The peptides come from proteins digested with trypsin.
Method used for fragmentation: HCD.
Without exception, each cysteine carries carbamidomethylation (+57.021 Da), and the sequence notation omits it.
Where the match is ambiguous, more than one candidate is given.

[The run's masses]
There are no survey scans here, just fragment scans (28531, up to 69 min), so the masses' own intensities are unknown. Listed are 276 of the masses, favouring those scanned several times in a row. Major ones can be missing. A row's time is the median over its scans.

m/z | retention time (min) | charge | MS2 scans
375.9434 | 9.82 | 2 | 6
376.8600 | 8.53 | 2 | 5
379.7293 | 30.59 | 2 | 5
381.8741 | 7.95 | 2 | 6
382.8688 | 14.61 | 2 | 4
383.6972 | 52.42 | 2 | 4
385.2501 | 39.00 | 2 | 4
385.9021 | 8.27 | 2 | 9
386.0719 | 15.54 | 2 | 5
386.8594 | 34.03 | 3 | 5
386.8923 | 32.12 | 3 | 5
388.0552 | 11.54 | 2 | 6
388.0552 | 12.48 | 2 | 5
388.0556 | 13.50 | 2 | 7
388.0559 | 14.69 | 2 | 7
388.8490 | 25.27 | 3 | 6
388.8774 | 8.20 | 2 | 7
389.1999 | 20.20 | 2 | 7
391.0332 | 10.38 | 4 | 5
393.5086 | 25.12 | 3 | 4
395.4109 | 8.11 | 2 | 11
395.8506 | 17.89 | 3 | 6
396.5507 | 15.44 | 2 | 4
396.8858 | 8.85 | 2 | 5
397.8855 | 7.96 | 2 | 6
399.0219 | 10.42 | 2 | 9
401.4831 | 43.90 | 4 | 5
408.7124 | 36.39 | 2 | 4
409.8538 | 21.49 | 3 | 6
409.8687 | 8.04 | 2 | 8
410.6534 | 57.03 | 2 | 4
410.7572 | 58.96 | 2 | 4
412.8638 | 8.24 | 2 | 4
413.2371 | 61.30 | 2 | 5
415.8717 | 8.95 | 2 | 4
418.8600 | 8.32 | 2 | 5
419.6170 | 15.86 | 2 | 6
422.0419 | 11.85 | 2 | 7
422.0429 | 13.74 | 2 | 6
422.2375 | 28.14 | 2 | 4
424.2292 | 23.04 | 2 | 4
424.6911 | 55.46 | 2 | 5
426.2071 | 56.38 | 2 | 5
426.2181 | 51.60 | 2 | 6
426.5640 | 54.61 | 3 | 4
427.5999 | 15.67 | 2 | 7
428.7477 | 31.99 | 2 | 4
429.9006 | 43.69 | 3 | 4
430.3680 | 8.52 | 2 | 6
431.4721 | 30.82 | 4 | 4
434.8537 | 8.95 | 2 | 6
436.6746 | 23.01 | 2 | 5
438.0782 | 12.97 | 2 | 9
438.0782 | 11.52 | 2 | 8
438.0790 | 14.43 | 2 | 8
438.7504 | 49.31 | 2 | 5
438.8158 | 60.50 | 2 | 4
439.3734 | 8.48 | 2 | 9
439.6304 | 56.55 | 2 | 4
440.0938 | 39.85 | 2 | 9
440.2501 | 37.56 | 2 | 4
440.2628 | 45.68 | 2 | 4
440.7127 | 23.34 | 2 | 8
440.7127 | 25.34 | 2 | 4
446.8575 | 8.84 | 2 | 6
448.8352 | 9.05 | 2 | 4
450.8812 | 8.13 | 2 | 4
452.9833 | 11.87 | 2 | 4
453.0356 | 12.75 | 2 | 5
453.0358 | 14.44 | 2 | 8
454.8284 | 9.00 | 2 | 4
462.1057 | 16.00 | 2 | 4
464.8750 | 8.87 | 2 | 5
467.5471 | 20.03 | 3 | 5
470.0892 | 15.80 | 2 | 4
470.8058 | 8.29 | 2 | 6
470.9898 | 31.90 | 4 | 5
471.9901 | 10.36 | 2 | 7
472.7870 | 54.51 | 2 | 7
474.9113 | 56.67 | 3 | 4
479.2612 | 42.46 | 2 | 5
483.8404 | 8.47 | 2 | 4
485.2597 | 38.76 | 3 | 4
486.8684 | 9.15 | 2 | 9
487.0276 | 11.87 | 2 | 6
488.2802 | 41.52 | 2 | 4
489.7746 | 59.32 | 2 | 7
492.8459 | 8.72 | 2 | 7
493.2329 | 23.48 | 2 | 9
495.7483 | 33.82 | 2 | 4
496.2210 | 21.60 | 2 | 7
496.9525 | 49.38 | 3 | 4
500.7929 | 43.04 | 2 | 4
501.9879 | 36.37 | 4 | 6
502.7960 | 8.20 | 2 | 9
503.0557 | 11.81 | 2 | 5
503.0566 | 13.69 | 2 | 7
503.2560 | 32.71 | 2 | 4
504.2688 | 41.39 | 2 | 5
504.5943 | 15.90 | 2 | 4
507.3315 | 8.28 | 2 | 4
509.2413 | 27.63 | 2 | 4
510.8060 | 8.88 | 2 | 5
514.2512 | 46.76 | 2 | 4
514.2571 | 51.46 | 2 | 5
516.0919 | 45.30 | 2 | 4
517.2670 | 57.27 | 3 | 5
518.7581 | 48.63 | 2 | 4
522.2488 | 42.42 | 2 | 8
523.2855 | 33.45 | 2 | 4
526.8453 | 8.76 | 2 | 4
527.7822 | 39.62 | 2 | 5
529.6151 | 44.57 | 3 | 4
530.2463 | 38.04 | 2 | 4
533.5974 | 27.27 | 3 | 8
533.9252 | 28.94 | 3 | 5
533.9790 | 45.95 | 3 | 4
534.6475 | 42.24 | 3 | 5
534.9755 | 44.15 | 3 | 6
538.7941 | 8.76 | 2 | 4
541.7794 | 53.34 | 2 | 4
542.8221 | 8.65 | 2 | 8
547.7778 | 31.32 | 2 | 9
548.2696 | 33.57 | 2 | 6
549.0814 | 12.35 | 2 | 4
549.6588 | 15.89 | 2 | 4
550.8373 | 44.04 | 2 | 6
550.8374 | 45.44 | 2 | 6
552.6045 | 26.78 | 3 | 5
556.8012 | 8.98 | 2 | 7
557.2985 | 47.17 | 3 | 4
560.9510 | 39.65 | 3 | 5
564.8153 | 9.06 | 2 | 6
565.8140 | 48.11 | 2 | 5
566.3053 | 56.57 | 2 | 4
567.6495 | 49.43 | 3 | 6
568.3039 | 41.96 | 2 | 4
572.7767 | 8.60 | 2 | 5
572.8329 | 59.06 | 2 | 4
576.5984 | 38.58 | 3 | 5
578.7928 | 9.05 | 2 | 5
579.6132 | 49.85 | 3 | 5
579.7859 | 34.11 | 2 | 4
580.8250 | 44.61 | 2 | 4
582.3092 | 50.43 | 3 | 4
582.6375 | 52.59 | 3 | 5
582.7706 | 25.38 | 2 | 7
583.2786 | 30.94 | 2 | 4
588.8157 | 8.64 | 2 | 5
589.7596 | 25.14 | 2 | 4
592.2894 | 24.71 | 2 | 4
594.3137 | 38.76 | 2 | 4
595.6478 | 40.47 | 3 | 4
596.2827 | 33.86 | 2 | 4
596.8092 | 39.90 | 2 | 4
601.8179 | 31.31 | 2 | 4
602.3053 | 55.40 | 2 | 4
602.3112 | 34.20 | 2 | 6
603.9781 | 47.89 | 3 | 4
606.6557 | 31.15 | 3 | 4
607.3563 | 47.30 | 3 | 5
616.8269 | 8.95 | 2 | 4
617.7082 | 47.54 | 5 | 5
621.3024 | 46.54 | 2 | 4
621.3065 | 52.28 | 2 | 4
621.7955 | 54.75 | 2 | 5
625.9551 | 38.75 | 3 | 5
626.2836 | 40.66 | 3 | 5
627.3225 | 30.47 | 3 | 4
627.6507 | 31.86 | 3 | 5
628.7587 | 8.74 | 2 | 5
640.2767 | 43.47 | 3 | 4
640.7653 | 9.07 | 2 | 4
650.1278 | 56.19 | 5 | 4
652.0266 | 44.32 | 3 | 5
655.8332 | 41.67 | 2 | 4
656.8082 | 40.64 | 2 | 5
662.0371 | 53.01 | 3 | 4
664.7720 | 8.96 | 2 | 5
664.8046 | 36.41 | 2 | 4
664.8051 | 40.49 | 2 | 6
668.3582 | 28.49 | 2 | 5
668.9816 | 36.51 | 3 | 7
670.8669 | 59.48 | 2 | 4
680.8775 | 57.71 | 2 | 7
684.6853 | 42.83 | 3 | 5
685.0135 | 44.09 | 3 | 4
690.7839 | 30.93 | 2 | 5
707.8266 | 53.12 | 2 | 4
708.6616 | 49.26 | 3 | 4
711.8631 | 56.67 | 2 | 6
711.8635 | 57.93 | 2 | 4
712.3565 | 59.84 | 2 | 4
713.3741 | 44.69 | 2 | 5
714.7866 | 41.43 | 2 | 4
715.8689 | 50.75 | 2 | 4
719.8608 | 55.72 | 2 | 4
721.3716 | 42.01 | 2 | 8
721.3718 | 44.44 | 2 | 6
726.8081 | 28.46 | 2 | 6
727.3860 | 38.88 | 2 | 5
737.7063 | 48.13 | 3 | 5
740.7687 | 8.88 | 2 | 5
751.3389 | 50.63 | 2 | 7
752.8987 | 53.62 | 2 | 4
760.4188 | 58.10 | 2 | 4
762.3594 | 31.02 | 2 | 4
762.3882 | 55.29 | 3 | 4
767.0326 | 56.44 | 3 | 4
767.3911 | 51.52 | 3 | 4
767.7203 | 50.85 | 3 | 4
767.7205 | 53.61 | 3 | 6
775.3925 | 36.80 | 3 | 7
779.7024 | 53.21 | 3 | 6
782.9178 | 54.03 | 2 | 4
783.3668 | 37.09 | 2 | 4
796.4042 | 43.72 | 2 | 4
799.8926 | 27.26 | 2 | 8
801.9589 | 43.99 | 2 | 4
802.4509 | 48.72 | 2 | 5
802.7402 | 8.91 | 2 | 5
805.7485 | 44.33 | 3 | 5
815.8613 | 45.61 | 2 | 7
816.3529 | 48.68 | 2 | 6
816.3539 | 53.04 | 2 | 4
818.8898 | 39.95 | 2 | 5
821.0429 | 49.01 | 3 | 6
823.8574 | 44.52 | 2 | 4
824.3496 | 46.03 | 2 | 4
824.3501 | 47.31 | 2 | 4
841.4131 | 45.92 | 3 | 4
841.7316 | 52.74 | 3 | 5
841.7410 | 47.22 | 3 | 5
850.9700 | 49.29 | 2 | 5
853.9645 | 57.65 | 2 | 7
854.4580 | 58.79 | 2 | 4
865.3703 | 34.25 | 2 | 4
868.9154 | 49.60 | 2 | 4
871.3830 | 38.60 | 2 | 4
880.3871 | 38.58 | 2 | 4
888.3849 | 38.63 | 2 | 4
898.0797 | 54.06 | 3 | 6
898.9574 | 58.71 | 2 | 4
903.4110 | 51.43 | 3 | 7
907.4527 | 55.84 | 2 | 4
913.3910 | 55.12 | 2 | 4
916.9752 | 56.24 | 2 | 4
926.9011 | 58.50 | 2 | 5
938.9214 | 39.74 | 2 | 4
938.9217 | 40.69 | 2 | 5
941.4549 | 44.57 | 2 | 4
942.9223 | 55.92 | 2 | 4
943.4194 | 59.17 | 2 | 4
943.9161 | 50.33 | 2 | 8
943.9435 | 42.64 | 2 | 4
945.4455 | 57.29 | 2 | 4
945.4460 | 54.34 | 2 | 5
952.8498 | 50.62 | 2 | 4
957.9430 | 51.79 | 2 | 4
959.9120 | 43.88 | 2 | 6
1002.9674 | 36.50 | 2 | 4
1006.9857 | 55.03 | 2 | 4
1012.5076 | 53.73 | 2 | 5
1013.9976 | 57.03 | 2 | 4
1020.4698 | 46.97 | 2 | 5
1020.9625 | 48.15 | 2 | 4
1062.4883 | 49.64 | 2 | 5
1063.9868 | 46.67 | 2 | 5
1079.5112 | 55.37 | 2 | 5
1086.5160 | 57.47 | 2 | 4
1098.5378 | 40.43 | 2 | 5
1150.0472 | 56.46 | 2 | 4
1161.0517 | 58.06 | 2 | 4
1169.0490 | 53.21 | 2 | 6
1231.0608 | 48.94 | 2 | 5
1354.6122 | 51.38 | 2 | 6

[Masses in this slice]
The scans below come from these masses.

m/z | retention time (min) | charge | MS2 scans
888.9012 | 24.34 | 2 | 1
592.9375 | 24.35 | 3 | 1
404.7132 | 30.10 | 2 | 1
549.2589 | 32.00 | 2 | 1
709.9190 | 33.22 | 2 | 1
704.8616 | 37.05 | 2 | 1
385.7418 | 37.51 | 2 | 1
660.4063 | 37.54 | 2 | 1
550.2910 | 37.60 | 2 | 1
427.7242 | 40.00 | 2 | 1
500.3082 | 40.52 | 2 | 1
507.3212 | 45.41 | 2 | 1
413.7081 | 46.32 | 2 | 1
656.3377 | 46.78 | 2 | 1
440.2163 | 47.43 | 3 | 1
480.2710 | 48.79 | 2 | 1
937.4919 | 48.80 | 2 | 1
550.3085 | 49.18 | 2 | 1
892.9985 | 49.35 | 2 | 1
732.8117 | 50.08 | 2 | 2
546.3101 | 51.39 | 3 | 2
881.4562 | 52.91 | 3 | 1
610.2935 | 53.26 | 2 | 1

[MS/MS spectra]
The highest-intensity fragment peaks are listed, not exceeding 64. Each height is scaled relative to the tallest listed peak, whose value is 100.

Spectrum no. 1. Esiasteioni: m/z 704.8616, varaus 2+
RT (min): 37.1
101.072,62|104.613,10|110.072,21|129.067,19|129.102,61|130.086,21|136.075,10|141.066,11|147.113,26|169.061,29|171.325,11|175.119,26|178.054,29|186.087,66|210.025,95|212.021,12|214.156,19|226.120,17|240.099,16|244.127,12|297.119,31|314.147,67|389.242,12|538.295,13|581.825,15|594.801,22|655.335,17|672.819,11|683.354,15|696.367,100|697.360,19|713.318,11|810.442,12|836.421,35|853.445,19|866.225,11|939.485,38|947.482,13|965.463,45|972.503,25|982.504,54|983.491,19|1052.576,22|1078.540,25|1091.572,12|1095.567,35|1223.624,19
Rank 1: GQQIER[+0.9840]GTSYLR
Confidence: 90%
Annotated peaks:
- 101.072: imm Q
- 136.075: imm Y
- 169.061: b2-NH3
- 175.119: y1
- 186.087: b2
- 297.119: b3-NH3
- 314.147: b3
- 538.295: y4
- 696.367: y6
- 836.421: y7-NH3
- 853.445: y7
- 965.463: y8-NH3
- 982.504: y8
- 1078.540: y9-NH3
- 1095.567: y9
- 1223.624: y10

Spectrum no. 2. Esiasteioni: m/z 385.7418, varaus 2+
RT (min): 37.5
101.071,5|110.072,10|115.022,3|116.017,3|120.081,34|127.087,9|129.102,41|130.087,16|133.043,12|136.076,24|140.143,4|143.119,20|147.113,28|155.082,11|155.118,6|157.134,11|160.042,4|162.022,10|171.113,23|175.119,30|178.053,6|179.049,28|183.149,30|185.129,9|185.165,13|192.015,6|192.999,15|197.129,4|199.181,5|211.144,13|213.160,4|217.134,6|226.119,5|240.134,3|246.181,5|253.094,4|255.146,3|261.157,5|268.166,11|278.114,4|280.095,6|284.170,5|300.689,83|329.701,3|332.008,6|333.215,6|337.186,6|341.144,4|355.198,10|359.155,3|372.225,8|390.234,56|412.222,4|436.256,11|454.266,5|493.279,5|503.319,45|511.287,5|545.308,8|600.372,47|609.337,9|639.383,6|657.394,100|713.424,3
Rank 1: LGPLGSVK
Confidence: 99%
Annotated peaks:
- 127.087: GP-CO internal
- 129.102: y1-H2O
- 130.087: y1-NH3
- 143.119: a2
- 147.113: y1
- 155.082: GP internal
- 171.113: b2
- 183.149: PL-CO internal
- 211.144: PL internal
- 246.181: y2
- 268.166: b3
- 300.689: y6 2+
- 333.215: y3
- 355.198: PLGS internal
- 372.225: y4-H2O
- 390.234: y4
- 454.266: PLGSV internal
- 503.319: y5
- 600.372: y6
- 639.383: y7-H2O
- 657.394: y7

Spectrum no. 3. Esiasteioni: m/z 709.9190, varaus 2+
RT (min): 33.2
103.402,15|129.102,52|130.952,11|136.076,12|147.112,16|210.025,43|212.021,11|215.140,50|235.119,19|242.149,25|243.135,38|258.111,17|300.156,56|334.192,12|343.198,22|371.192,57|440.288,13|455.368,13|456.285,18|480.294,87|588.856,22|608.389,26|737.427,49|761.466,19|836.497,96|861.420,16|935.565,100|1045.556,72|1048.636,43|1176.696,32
Rank 1: LEGAIVVEKPHVK
Confidence: 99%
Annotated peaks:
- 129.102: y1-H2O
- 147.112: y1
- 215.140: a2
- 235.119: PH internal
- 242.149: GAI internal
- 243.135: b2
- 300.156: b3
- 343.198: a4
- 371.192: b4
- 480.294: y4
- 588.856: y11 2+
- 608.389: y5
- 737.427: y6
- 836.497: y7
- 935.565: y8
- 1048.636: y9
- 1176.696: y11

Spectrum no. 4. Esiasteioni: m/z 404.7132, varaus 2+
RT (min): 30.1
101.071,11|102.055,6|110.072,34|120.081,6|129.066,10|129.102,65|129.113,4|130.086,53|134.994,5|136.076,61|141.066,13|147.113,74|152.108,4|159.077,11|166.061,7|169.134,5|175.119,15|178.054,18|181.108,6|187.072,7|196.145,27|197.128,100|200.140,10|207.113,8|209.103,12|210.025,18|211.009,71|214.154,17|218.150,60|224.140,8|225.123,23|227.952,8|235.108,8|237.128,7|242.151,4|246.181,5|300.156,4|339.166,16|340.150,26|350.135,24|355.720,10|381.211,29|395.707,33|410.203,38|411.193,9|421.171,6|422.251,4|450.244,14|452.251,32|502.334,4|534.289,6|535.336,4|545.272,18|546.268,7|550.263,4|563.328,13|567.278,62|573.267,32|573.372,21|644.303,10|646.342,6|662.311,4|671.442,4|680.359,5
Rank 1: QLDAYAK
Confidence: 99%
Annotated peaks:
- 101.071: a1
- 129.102: y1-H2O
- 130.086: y1-NH3
- 136.076: imm Y
- 147.113: y1
- 159.077: DA-CO internal
- 187.072: DA internal
- 200.140: y2-H2O
- 207.113: AY-CO internal
- 214.154: a2
- 218.150: y2
- 224.140: b2-H2O
- 225.123: b2-NH3
- 235.108: AY internal
- 242.151: b2
- 300.156: LDA internal
- 339.166: b3-H2O
- 340.150: b3-NH3
- 350.135: DAY internal
- 381.211: y3
- 395.707: prec-H2O 2+
- 410.203: b4-H2O
- 411.193: b4-NH3
- 421.171: DAYA internal
- 452.251: y4
- 567.278: y5
- 573.267: b5-H2O
- 644.303: b6-H2O
- 662.311: b6
- 680.359: y6

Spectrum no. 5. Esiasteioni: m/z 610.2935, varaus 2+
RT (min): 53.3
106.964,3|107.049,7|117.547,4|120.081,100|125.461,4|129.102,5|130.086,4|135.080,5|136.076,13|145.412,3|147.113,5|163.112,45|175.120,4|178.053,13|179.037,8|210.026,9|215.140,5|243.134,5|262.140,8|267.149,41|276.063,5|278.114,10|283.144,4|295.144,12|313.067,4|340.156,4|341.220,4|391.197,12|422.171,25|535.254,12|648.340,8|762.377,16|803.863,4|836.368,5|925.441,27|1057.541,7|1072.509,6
Rank 1: FFYNLICDK
Confidence: 99%
Annotated peaks:
- 120.081: imm F
- 129.102: y1-H2O
- 130.086: y1-NH3
- 136.076: imm Y
- 147.113: y1
- 262.140: y2
- 267.149: a2
- 276.063: CD internal
- 278.114: YN internal
- 295.144: b2
- 341.220: NLI internal
- 391.197: YNL internal
- 422.171: y3
- 535.254: y4
- 648.340: y5
- 762.377: y6
- 925.441: y7
- 1072.509: y8

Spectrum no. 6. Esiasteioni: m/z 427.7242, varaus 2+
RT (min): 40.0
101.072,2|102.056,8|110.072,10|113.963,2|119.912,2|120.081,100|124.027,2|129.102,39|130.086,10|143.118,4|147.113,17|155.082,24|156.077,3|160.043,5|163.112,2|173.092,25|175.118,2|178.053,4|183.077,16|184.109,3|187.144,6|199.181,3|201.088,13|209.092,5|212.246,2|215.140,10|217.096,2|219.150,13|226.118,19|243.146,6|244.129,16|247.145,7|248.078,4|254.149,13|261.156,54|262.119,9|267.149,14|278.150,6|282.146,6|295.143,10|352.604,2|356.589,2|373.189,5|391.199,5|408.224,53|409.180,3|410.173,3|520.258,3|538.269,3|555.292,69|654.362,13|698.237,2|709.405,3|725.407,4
Rank 1: EAVFFNK
Confidence: 99%
Annotated peaks:
- 102.056: a1
- 120.081: imm F
- 129.102: y1-H2O
- 130.086: y1-NH3
- 147.113: y1
- 173.092: a2
- 183.077: b2-H2O
- 201.088: b2
- 219.150: VF-CO internal
- 243.146: y2-H2O
- 244.129: y2-NH3
- 247.145: VF internal
- 261.156: y2
- 262.119: FN internal
- 267.149: FF-CO internal
- 278.150: y4 2+
- 282.146: b3-H2O
- 295.143: FF internal
- 391.199: y3-NH3
- 408.224: y3
- 538.269: y4-NH3
- 555.292: y4
- 654.362: y5

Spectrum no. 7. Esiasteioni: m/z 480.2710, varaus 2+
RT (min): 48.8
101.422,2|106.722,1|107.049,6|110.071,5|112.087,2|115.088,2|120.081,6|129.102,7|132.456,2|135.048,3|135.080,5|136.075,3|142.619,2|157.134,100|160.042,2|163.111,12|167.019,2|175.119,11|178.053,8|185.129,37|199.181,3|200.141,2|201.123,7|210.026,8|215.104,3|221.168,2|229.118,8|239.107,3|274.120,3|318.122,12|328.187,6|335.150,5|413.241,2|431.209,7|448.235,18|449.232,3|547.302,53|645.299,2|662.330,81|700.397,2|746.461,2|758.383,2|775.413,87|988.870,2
Rank 1: AIIDVLCR
Confidence: 99%
Annotated peaks:
- 112.087: imm R-NH3
- 157.134: a2
- 175.119: y1
- 185.129: b2
- 201.123: ID-CO internal
- 215.104: DV internal
- 229.118: ID internal
- 274.120: LC internal
- 318.122: y2-NH3
- 328.187: IDV internal
- 335.150: y2
- 413.241: b4
- 431.209: y3-NH3
- 448.235: y3
- 547.302: y4
- 645.299: y5-NH3
- 662.330: y5
- 758.383: y6-NH3
- 775.413: y6

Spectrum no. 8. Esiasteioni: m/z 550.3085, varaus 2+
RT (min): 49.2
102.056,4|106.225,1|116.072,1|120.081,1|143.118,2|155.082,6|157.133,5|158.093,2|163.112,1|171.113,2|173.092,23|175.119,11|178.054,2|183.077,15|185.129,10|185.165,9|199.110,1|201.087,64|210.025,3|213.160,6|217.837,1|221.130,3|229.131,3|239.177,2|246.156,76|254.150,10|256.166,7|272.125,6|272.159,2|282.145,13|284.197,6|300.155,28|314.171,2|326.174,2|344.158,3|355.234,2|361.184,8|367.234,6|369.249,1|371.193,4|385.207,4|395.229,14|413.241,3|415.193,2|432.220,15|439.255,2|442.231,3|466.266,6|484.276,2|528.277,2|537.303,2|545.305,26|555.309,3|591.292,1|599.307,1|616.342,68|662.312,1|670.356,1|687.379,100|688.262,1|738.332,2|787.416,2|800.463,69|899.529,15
Rank 1: EAVLAALADAR
Confidence: 99%
Annotated peaks:
- 102.056: a1
- 143.118: AV-CO internal
- 157.133: LA-CO internal
- 158.093: y1-NH3
- 171.113: AV internal
- 173.092: a2
- 175.119: y1
- 183.077: b2-H2O
- 185.129: LA internal
- 185.165: VL-CO internal
- 201.087: b2
- 213.160: VL internal
- 229.131: y2-NH3
- 246.156: y2
- 256.166: LAA internal
- 272.159: a3
- 282.145: b3-H2O
- 284.197: AVL internal
- 300.155: b3
- 344.158: y3-NH3
- 355.234: AVLA internal
- 361.184: y3
- 369.249: LAAL internal
- 371.193: ALAD internal
- 395.229: b4-H2O
- 413.241: b4
- 415.193: y4-NH3
- 432.220: y4
- 466.266: b5-H2O
- 484.276: b5
- 528.277: y5-NH3
- 537.303: b6-H2O
- 545.305: y5
- 555.309: b6
- 616.342: y6
- 670.356: y7-NH3
- 687.379: y7
- 800.463: y8
- 899.529: y9

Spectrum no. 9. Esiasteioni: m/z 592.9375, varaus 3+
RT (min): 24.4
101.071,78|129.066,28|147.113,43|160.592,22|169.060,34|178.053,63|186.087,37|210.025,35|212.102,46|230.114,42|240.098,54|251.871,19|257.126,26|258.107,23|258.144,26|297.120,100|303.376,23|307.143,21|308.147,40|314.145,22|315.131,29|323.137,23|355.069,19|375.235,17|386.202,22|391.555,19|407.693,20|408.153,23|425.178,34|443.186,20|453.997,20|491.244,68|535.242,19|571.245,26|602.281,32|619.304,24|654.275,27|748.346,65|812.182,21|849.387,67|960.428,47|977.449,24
Rank 1: EGQQQTQQTEQSQEK
Confidence: 99%
Annotated peaks:
- 101.071: imm Q
- 147.113: y1
- 169.060: b2-H2O
- 186.087: GQ internal
- 212.102: QT-H2O internal
- 230.114: QT internal
- 240.098: EQ-H2O internal
- 257.126: QQ internal
- 258.107: EQ internal
- 258.144: y2-H2O
- 297.120: b3-H2O
- 314.145: GQQ internal
- 315.131: b3
- 386.202: y3-H2O
- 425.178: b4-H2O
- 443.186: b4
- 491.244: y4
- 571.245: b5
- 602.281: y5-NH3
- 619.304: y5
- 654.275: b6-H2O
- 748.346: y6
- 849.387: y7
- 960.428: y8-NH3
- 977.449: y8

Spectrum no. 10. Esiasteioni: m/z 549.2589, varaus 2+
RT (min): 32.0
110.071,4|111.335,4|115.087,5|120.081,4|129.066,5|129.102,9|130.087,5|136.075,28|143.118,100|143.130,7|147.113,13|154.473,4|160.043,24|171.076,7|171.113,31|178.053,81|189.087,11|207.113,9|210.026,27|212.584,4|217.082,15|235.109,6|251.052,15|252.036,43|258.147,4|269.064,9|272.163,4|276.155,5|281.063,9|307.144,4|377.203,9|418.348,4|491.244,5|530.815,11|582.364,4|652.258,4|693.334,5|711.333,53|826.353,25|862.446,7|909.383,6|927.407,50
Rank 1: GITDYGNTEK
Confidence: 99%
Annotated peaks:
- 129.102: y1-H2O
- 130.087: y1-NH3
- 136.075: imm Y
- 143.118: a2
- 147.113: y1
- 171.113: b2
- 189.087: TD-CO internal
- 217.082: TD internal
- 258.147: y2-H2O
- 272.163: b3
- 276.155: y2
- 377.203: y3
- 491.244: y4
- 711.333: y6
- 826.353: y7
- 909.383: y8-H2O
- 927.407: y8

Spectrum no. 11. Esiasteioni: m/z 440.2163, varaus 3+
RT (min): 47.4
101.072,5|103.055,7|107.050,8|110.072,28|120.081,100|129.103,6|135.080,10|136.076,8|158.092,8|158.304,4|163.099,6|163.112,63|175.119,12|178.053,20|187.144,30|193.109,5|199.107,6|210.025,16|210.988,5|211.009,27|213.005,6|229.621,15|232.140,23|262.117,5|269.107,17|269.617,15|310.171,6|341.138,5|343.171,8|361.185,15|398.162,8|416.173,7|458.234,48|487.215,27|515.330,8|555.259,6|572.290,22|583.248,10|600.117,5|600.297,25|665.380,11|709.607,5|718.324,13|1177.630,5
Rank 1: HMFALFNPEGR
Confidence: 99%
Annotated peaks:
- 110.072: imm H
- 120.081: imm F
- 158.092: y1-NH3
- 175.119: y1
- 229.621: y4 2+
- 232.140: y2
- 262.117: FN internal
- 269.107: b2
- 343.171: y3-H2O
- 361.185: y3
- 398.162: b3-H2O
- 416.173: b3
- 458.234: y4
- 487.215: b4
- 555.259: y5-NH3
- 572.290: y5
- 600.297: b5

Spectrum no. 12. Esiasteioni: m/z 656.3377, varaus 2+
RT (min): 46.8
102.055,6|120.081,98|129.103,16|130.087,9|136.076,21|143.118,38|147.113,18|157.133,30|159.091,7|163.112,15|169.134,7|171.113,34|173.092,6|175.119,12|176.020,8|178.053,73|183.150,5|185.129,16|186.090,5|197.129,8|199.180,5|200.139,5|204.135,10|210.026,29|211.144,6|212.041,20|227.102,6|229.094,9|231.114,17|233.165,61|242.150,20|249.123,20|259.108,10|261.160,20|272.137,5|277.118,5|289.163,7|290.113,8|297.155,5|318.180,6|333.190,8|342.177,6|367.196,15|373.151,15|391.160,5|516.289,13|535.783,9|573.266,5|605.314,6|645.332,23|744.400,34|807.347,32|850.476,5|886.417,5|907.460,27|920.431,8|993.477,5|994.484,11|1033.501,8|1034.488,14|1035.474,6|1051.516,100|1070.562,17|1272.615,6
Rank 1: FLGSYVENLNR
Confidence: 99%
Annotated peaks:
- 102.055: imm E
- 120.081: imm F
- 136.076: imm Y
- 143.118: LG-CO internal
- 171.113: LG internal
- 175.119: y1
- 233.165: a2
- 261.160: b2
- 272.137: y2-NH3
- 289.163: y2
- 318.180: b3
- 342.177: NLN internal
- 516.289: y4
- 645.332: y5
- 744.400: y6
- 907.460: y7
- 1033.501: y9-H2O
- 1034.488: y9-NH3
- 1051.516: y9

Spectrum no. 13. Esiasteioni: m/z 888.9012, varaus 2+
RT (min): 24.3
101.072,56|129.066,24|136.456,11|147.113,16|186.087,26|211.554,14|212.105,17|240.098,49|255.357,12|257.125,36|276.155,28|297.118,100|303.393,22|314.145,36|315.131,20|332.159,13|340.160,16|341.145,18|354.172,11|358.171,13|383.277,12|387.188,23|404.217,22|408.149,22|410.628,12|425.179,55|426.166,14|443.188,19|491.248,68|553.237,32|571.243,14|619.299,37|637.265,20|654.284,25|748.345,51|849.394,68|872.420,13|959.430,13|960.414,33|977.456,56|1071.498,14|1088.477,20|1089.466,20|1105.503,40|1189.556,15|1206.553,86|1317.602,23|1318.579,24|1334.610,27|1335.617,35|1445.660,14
The same neutral mass as scan 9, at another charge and at about the same time. The peaks in common include scan 9's b4, b5, y1, y4, y5, y6, y7 and y8.
Rank 1: EGQQQTQQTEQSQEK
Confidence: 99%
Annotated peaks:
- 101.072: imm Q
- 147.113: y1
- 186.087: GQ internal
- 257.125: QQ internal
- 276.155: y2
- 297.118: b3-H2O
- 314.145: GQQ internal
- 315.131: b3
- 340.160: QQT-H2O internal
- 358.171: QQT internal
- 387.188: y3-NH3
- 404.217: y3
- 425.179: b4-H2O
- 426.166: b4-NH3
- 443.188: b4
- 491.248: y4
- 553.237: b5-H2O
- 571.243: b5
- 619.299: y5
- 654.284: b6-H2O
- 748.345: y6
- 849.394: y7
- 959.430: y8-H2O
- 960.414: y8-NH3
- 977.456: y8
- 1088.477: y9-NH3
- 1105.503: y9
- 1189.556: y10-NH3
- 1206.553: y10
- 1317.602: y11-NH3
- 1334.610: y11
- 1335.617: y11 isotope
- 1445.660: y12-NH3

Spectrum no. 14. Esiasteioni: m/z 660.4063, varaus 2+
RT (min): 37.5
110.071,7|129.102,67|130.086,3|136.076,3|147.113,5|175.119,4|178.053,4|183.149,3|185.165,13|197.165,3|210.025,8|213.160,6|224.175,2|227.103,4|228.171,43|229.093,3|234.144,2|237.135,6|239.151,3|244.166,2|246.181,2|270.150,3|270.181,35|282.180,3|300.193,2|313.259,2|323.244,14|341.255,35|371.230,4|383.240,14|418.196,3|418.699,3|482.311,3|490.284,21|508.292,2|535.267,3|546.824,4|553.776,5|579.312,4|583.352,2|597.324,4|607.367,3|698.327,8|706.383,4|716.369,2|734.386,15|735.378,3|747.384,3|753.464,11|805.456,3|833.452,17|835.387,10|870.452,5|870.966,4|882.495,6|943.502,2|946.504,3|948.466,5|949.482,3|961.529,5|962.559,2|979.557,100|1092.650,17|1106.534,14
Rank 1: VKIPEGLTVHVK
Confidence: 99%
Annotated peaks:
- 110.071: imm H
- 129.102: y1-H2O
- 130.086: y1-NH3
- 147.113: y1
- 227.103: PE internal
- 228.171: b2
- 237.135: VH internal
- 246.181: y2
- 313.259: a3
- 323.244: b3-H2O
- 341.255: b3
- 371.230: GLTV internal
- 383.240: y3
- 482.311: y4
- 490.284: y9 2+
- 546.824: y10 2+
- 583.352: y5
- 597.324: PEGLTV internal
- 753.464: y7
- 882.495: y8
- 979.557: y9
- 1092.650: y10

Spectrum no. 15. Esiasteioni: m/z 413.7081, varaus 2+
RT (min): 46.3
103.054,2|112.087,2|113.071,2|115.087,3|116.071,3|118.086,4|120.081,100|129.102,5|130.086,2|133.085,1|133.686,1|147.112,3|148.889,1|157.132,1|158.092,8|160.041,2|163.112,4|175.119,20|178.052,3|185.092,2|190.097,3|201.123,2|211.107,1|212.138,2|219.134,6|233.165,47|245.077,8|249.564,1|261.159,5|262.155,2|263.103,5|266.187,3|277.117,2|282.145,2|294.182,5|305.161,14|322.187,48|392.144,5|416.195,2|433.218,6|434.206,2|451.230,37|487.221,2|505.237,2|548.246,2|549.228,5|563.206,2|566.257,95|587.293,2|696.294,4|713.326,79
Rank 1: LSCTAFK
Confidence: 30%
Competing matches: something else, 70%
Annotated peaks:
- 120.081: imm F
- 129.102: y1-H2O
- 130.086: y1-NH3
- 147.112: y1
- 201.123: b2
- 294.182: y2
- 696.294: y6-NH3
- 713.326: y6

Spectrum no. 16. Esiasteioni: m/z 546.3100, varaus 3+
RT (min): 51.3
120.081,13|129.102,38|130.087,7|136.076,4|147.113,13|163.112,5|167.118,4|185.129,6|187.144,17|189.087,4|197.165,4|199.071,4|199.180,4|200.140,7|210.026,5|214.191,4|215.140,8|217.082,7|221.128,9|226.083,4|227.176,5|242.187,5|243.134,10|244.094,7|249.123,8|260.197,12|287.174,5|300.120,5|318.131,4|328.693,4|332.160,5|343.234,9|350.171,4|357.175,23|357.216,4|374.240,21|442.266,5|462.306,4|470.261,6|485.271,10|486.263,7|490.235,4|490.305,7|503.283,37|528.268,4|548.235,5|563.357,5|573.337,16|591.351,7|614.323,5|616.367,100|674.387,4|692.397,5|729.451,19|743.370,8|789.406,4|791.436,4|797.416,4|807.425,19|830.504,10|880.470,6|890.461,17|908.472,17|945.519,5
Rank 1: KITFTTDTILENLK
Confidence: 99%
Annotated peaks:
- 120.081: imm F
- 129.102: y1-H2O
- 130.087: y1-NH3
- 147.113: y1
- 187.144: IT-CO internal
- 189.087: TD-CO internal
- 199.071: TD-H2O internal
- 199.180: IL-CO internal
- 214.191: a2
- 215.140: IT internal
- 217.082: TD internal
- 221.128: TF-CO internal
- 226.083: EN-H2O internal
- 227.176: IL internal
- 242.187: b2
- 243.134: LE internal
- 244.094: EN internal
- 249.123: TF internal
- 260.197: y2
- 287.174: b5-H2O 2+
- 300.120: TTD-H2O internal
- 318.131: TTD internal
- 332.160: TFT-H2O internal
- 343.234: b3
- 350.171: TFT internal
- 357.175: LEN internal
- 357.216: y3-NH3
- 374.240: y3
- 462.306: a4
- 470.261: ILEN internal
- 485.271: y4-H2O
- 490.305: b4
- 503.283: y4
- 563.357: a5
- 573.337: b5-H2O
- 591.351: b5
- 616.367: y5
- 674.387: b6-H2O
- 692.397: b6
- 729.451: y6
- 807.425: b7
- 830.504: y7
- 890.461: b8-H2O
- 908.472: b8
- 945.519: y8

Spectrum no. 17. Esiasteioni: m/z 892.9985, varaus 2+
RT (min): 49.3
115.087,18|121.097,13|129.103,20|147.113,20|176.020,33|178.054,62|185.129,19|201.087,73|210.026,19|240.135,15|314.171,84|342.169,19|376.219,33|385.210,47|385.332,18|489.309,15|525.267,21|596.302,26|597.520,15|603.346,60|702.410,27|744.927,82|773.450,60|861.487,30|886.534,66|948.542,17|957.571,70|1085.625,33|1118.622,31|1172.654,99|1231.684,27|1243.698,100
Rank 1: AELARASQALAVNISAAK isolated at M+1
Confidence: 55%
Competing matches: AELARASQ[+0.9840]ALAVNISAAK, 35%
The extra dalton could be deamidation or an isotope peak.
Annotated peaks (first sequence):
- 129.103: y1-H2O
- 147.113: y1
- 185.129: LA internal
- 201.087: b2
- 314.171: b3
- 376.219: y4
- 385.210: b4
- 603.346: y6
- 702.410: y7
- 773.450: y8
- 886.534: y9
- 957.571: y10
- 1085.625: y11
- 1172.654: y12
- 1243.698: y13

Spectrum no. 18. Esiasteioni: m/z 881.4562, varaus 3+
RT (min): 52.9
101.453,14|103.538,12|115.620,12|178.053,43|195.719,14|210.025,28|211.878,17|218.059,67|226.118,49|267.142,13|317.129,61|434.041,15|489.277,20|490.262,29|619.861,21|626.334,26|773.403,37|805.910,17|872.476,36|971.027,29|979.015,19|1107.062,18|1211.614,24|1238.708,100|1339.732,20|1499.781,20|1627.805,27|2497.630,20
Rank 1: GCVISGLTQVQCTPGLVVFHSGVAR
Confidence: 90%
Annotated peaks:
- 218.059: b2
- 317.129: b3
- 489.277: y5
- 619.861: y12 2+
- 626.334: y6
- 773.403: y7
- 805.910: y15-NH3 2+
- 872.476: y8
- 1107.062: y21 2+
- 1238.708: y12
- 1339.732: y13
- 1499.781: y14
- 1627.805: y15

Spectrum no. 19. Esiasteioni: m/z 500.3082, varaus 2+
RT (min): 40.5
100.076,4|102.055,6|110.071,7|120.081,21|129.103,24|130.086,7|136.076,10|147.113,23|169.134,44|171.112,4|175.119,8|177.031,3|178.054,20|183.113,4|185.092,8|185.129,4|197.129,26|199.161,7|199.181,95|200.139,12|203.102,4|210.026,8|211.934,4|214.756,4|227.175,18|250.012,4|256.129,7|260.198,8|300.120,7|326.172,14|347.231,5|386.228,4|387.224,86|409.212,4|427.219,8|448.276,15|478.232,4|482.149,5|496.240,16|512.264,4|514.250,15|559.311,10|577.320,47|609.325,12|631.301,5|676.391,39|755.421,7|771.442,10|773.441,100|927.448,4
Rank 1: IIPVETSIK
Confidence: 99%
Annotated peaks:
- 102.055: imm E
- 129.103: y1-H2O
- 130.086: y1-NH3
- 147.113: y1
- 169.134: PV-CO internal
- 197.129: PV internal
- 199.181: a2
- 227.175: b2
- 260.198: y2
- 326.172: PVE internal
- 347.231: y3
- 387.224: y7 2+
- 427.219: PVET internal
- 448.276: y4
- 514.250: PVETS internal
- 559.311: y5-H2O
- 577.320: y5
- 676.391: y6
- 755.421: y7-H2O
- 773.441: y7

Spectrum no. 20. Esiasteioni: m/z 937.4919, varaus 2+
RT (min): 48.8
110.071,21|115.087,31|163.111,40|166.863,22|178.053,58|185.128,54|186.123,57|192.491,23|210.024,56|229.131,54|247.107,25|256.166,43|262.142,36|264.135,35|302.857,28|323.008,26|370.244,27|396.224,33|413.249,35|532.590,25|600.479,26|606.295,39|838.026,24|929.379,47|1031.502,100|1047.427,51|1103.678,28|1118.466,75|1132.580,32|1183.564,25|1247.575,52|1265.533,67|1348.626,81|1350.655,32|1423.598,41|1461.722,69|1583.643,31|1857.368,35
Rank 1: LAARITDTPTNIMNVDK isolated at M+1
Confidence: 85%
Competing matches: something else, 15%
Annotated peaks:
- 185.128: b2
- 256.166: b3
- 262.142: y2
- 606.295: y5
- 1031.502: y9
- 1132.580: y10
- 1247.575: y11
- 1348.626: y12
- 1461.722: y13

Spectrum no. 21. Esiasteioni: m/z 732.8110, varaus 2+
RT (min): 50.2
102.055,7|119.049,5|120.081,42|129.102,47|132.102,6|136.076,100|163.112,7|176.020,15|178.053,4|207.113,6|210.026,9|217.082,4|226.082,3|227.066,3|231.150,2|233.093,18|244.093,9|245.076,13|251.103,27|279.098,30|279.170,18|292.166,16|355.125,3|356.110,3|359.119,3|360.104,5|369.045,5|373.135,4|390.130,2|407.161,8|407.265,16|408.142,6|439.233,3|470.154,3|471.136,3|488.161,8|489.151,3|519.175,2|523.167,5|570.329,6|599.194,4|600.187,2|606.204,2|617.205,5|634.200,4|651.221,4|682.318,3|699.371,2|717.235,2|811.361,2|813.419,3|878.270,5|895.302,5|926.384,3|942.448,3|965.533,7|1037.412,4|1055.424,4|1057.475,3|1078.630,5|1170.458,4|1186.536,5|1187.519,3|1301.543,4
Rank 1: YDEDENEYKFL
Confidence: 99%
Annotated peaks:
- 102.055: imm E
- 120.081: imm F
- 132.102: y1
- 136.076: imm Y
- 217.082: DE-CO internal
- 226.082: EN-H2O internal
- 227.066: DE-H2O internal
- 244.093: EN internal
- 245.076: DE internal
- 251.103: a2
- 279.098: b2
- 279.170: y2
- 292.166: YK internal
- 355.125: ENE-H2O internal
- 359.119: DEN internal
- 360.104: DED internal
- 373.135: ENE internal
- 390.130: b3-H2O
- 407.265: y3
- 408.142: b3
- 439.233: YKF internal
- 488.161: EDEN internal
- 523.167: b4
- 570.329: y4
- 634.200: b5-H2O
- 699.371: y5
- 813.419: y6
- 878.270: b7-NH3
- 895.302: b7
- 942.448: y7
- 1057.475: y8
- 1186.536: y9
- 1301.543: y10

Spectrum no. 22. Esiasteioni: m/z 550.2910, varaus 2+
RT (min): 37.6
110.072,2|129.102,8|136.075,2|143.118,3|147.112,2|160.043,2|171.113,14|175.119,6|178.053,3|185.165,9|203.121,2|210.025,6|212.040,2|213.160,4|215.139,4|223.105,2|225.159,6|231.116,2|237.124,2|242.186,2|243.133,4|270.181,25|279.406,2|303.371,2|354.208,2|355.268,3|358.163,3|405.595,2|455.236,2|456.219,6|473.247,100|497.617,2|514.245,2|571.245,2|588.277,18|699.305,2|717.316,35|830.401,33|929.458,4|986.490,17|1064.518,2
Rank 1: LGVIEDPSNR
Confidence: 99%
Annotated peaks:
- 143.118: a2
- 171.113: b2
- 175.119: y1
- 185.165: VI-CO internal
- 213.160: VI internal
- 215.139: IE-CO internal
- 242.186: a3
- 243.133: IE internal
- 270.181: b3
- 358.163: IED internal
- 455.236: y4-H2O
- 456.219: y4-NH3
- 473.247: y4
- 571.245: y5-NH3
- 588.277: y5
- 699.305: y6-H2O
- 717.316: y6
- 830.401: y7
- 986.490: y9

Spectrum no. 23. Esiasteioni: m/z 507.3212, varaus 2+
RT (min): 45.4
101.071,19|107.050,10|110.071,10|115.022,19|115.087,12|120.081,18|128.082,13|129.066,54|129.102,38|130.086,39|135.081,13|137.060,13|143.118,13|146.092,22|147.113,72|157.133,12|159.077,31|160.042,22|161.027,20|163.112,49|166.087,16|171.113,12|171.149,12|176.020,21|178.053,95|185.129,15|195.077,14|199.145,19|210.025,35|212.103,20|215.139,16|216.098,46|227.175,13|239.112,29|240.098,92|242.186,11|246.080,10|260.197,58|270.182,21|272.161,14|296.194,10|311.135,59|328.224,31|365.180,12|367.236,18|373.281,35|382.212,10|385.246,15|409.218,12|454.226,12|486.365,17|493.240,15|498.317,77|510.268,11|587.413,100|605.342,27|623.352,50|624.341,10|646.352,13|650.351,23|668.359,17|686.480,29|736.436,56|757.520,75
Rank 1: QQAVTLLLK
Confidence: 99%
Annotated peaks:
- 101.071: a1
- 129.102: y1-H2O
- 130.086: y1-NH3
- 143.118: AV-CO internal
- 147.113: y1
- 171.113: AV internal
- 215.139: TL internal
- 227.175: LL internal
- 239.112: b2-H2O
- 240.098: b2-NH3
- 242.186: y2-H2O
- 260.197: y2
- 272.161: AVT internal
- 311.135: b3-NH3
- 328.224: TLL internal
- 373.281: y3
- 385.246: AVTL internal
- 409.218: b4-H2O
- 486.365: y4
- 498.317: prec-H2O 2+
- 510.268: b5-H2O
- 587.413: y5
- 623.352: b6-H2O
- 624.341: b6-NH3
- 686.480: y6
- 736.436: b7-H2O
- 757.520: y7

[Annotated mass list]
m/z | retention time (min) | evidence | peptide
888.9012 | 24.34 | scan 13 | EGQQQTQQTEQSQEK
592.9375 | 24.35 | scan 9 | EGQQQTQQTEQSQEK
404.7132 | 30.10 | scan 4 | QLDAYAK
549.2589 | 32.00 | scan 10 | GITDYGNTEK
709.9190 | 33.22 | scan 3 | LEGAIVVEKPHVK
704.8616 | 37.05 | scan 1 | GQQIER[+0.9840]GTSYLR
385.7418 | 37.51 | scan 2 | LGPLGSVK
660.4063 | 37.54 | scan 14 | VKIPEGLTVHVK
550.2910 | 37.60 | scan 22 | LGVIEDPSNR
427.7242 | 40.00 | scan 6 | EAVFFNK
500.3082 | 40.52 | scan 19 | IIPVETSIK
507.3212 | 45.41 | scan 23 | QQAVTLLLK
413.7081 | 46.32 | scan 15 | LSCTAFK (only a guess)
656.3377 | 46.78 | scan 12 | FLGSYVENLNR
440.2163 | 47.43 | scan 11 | HMFALFNPEGR
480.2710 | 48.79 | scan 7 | AIIDVLCR
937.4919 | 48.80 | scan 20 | LAARITDTPTNIMNVDK isolated at M+1
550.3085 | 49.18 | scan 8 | EAVLAALADAR
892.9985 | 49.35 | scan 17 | AELARASQALAVNISAAK isolated at M+1 (uncertain)
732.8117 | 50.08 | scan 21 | YDEDENEYKFL
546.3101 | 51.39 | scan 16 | KITFTTDTILENLK
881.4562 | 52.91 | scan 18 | GCVISGLTQVQCTPGLVVFHSGVAR
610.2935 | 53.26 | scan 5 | FFYNLICDK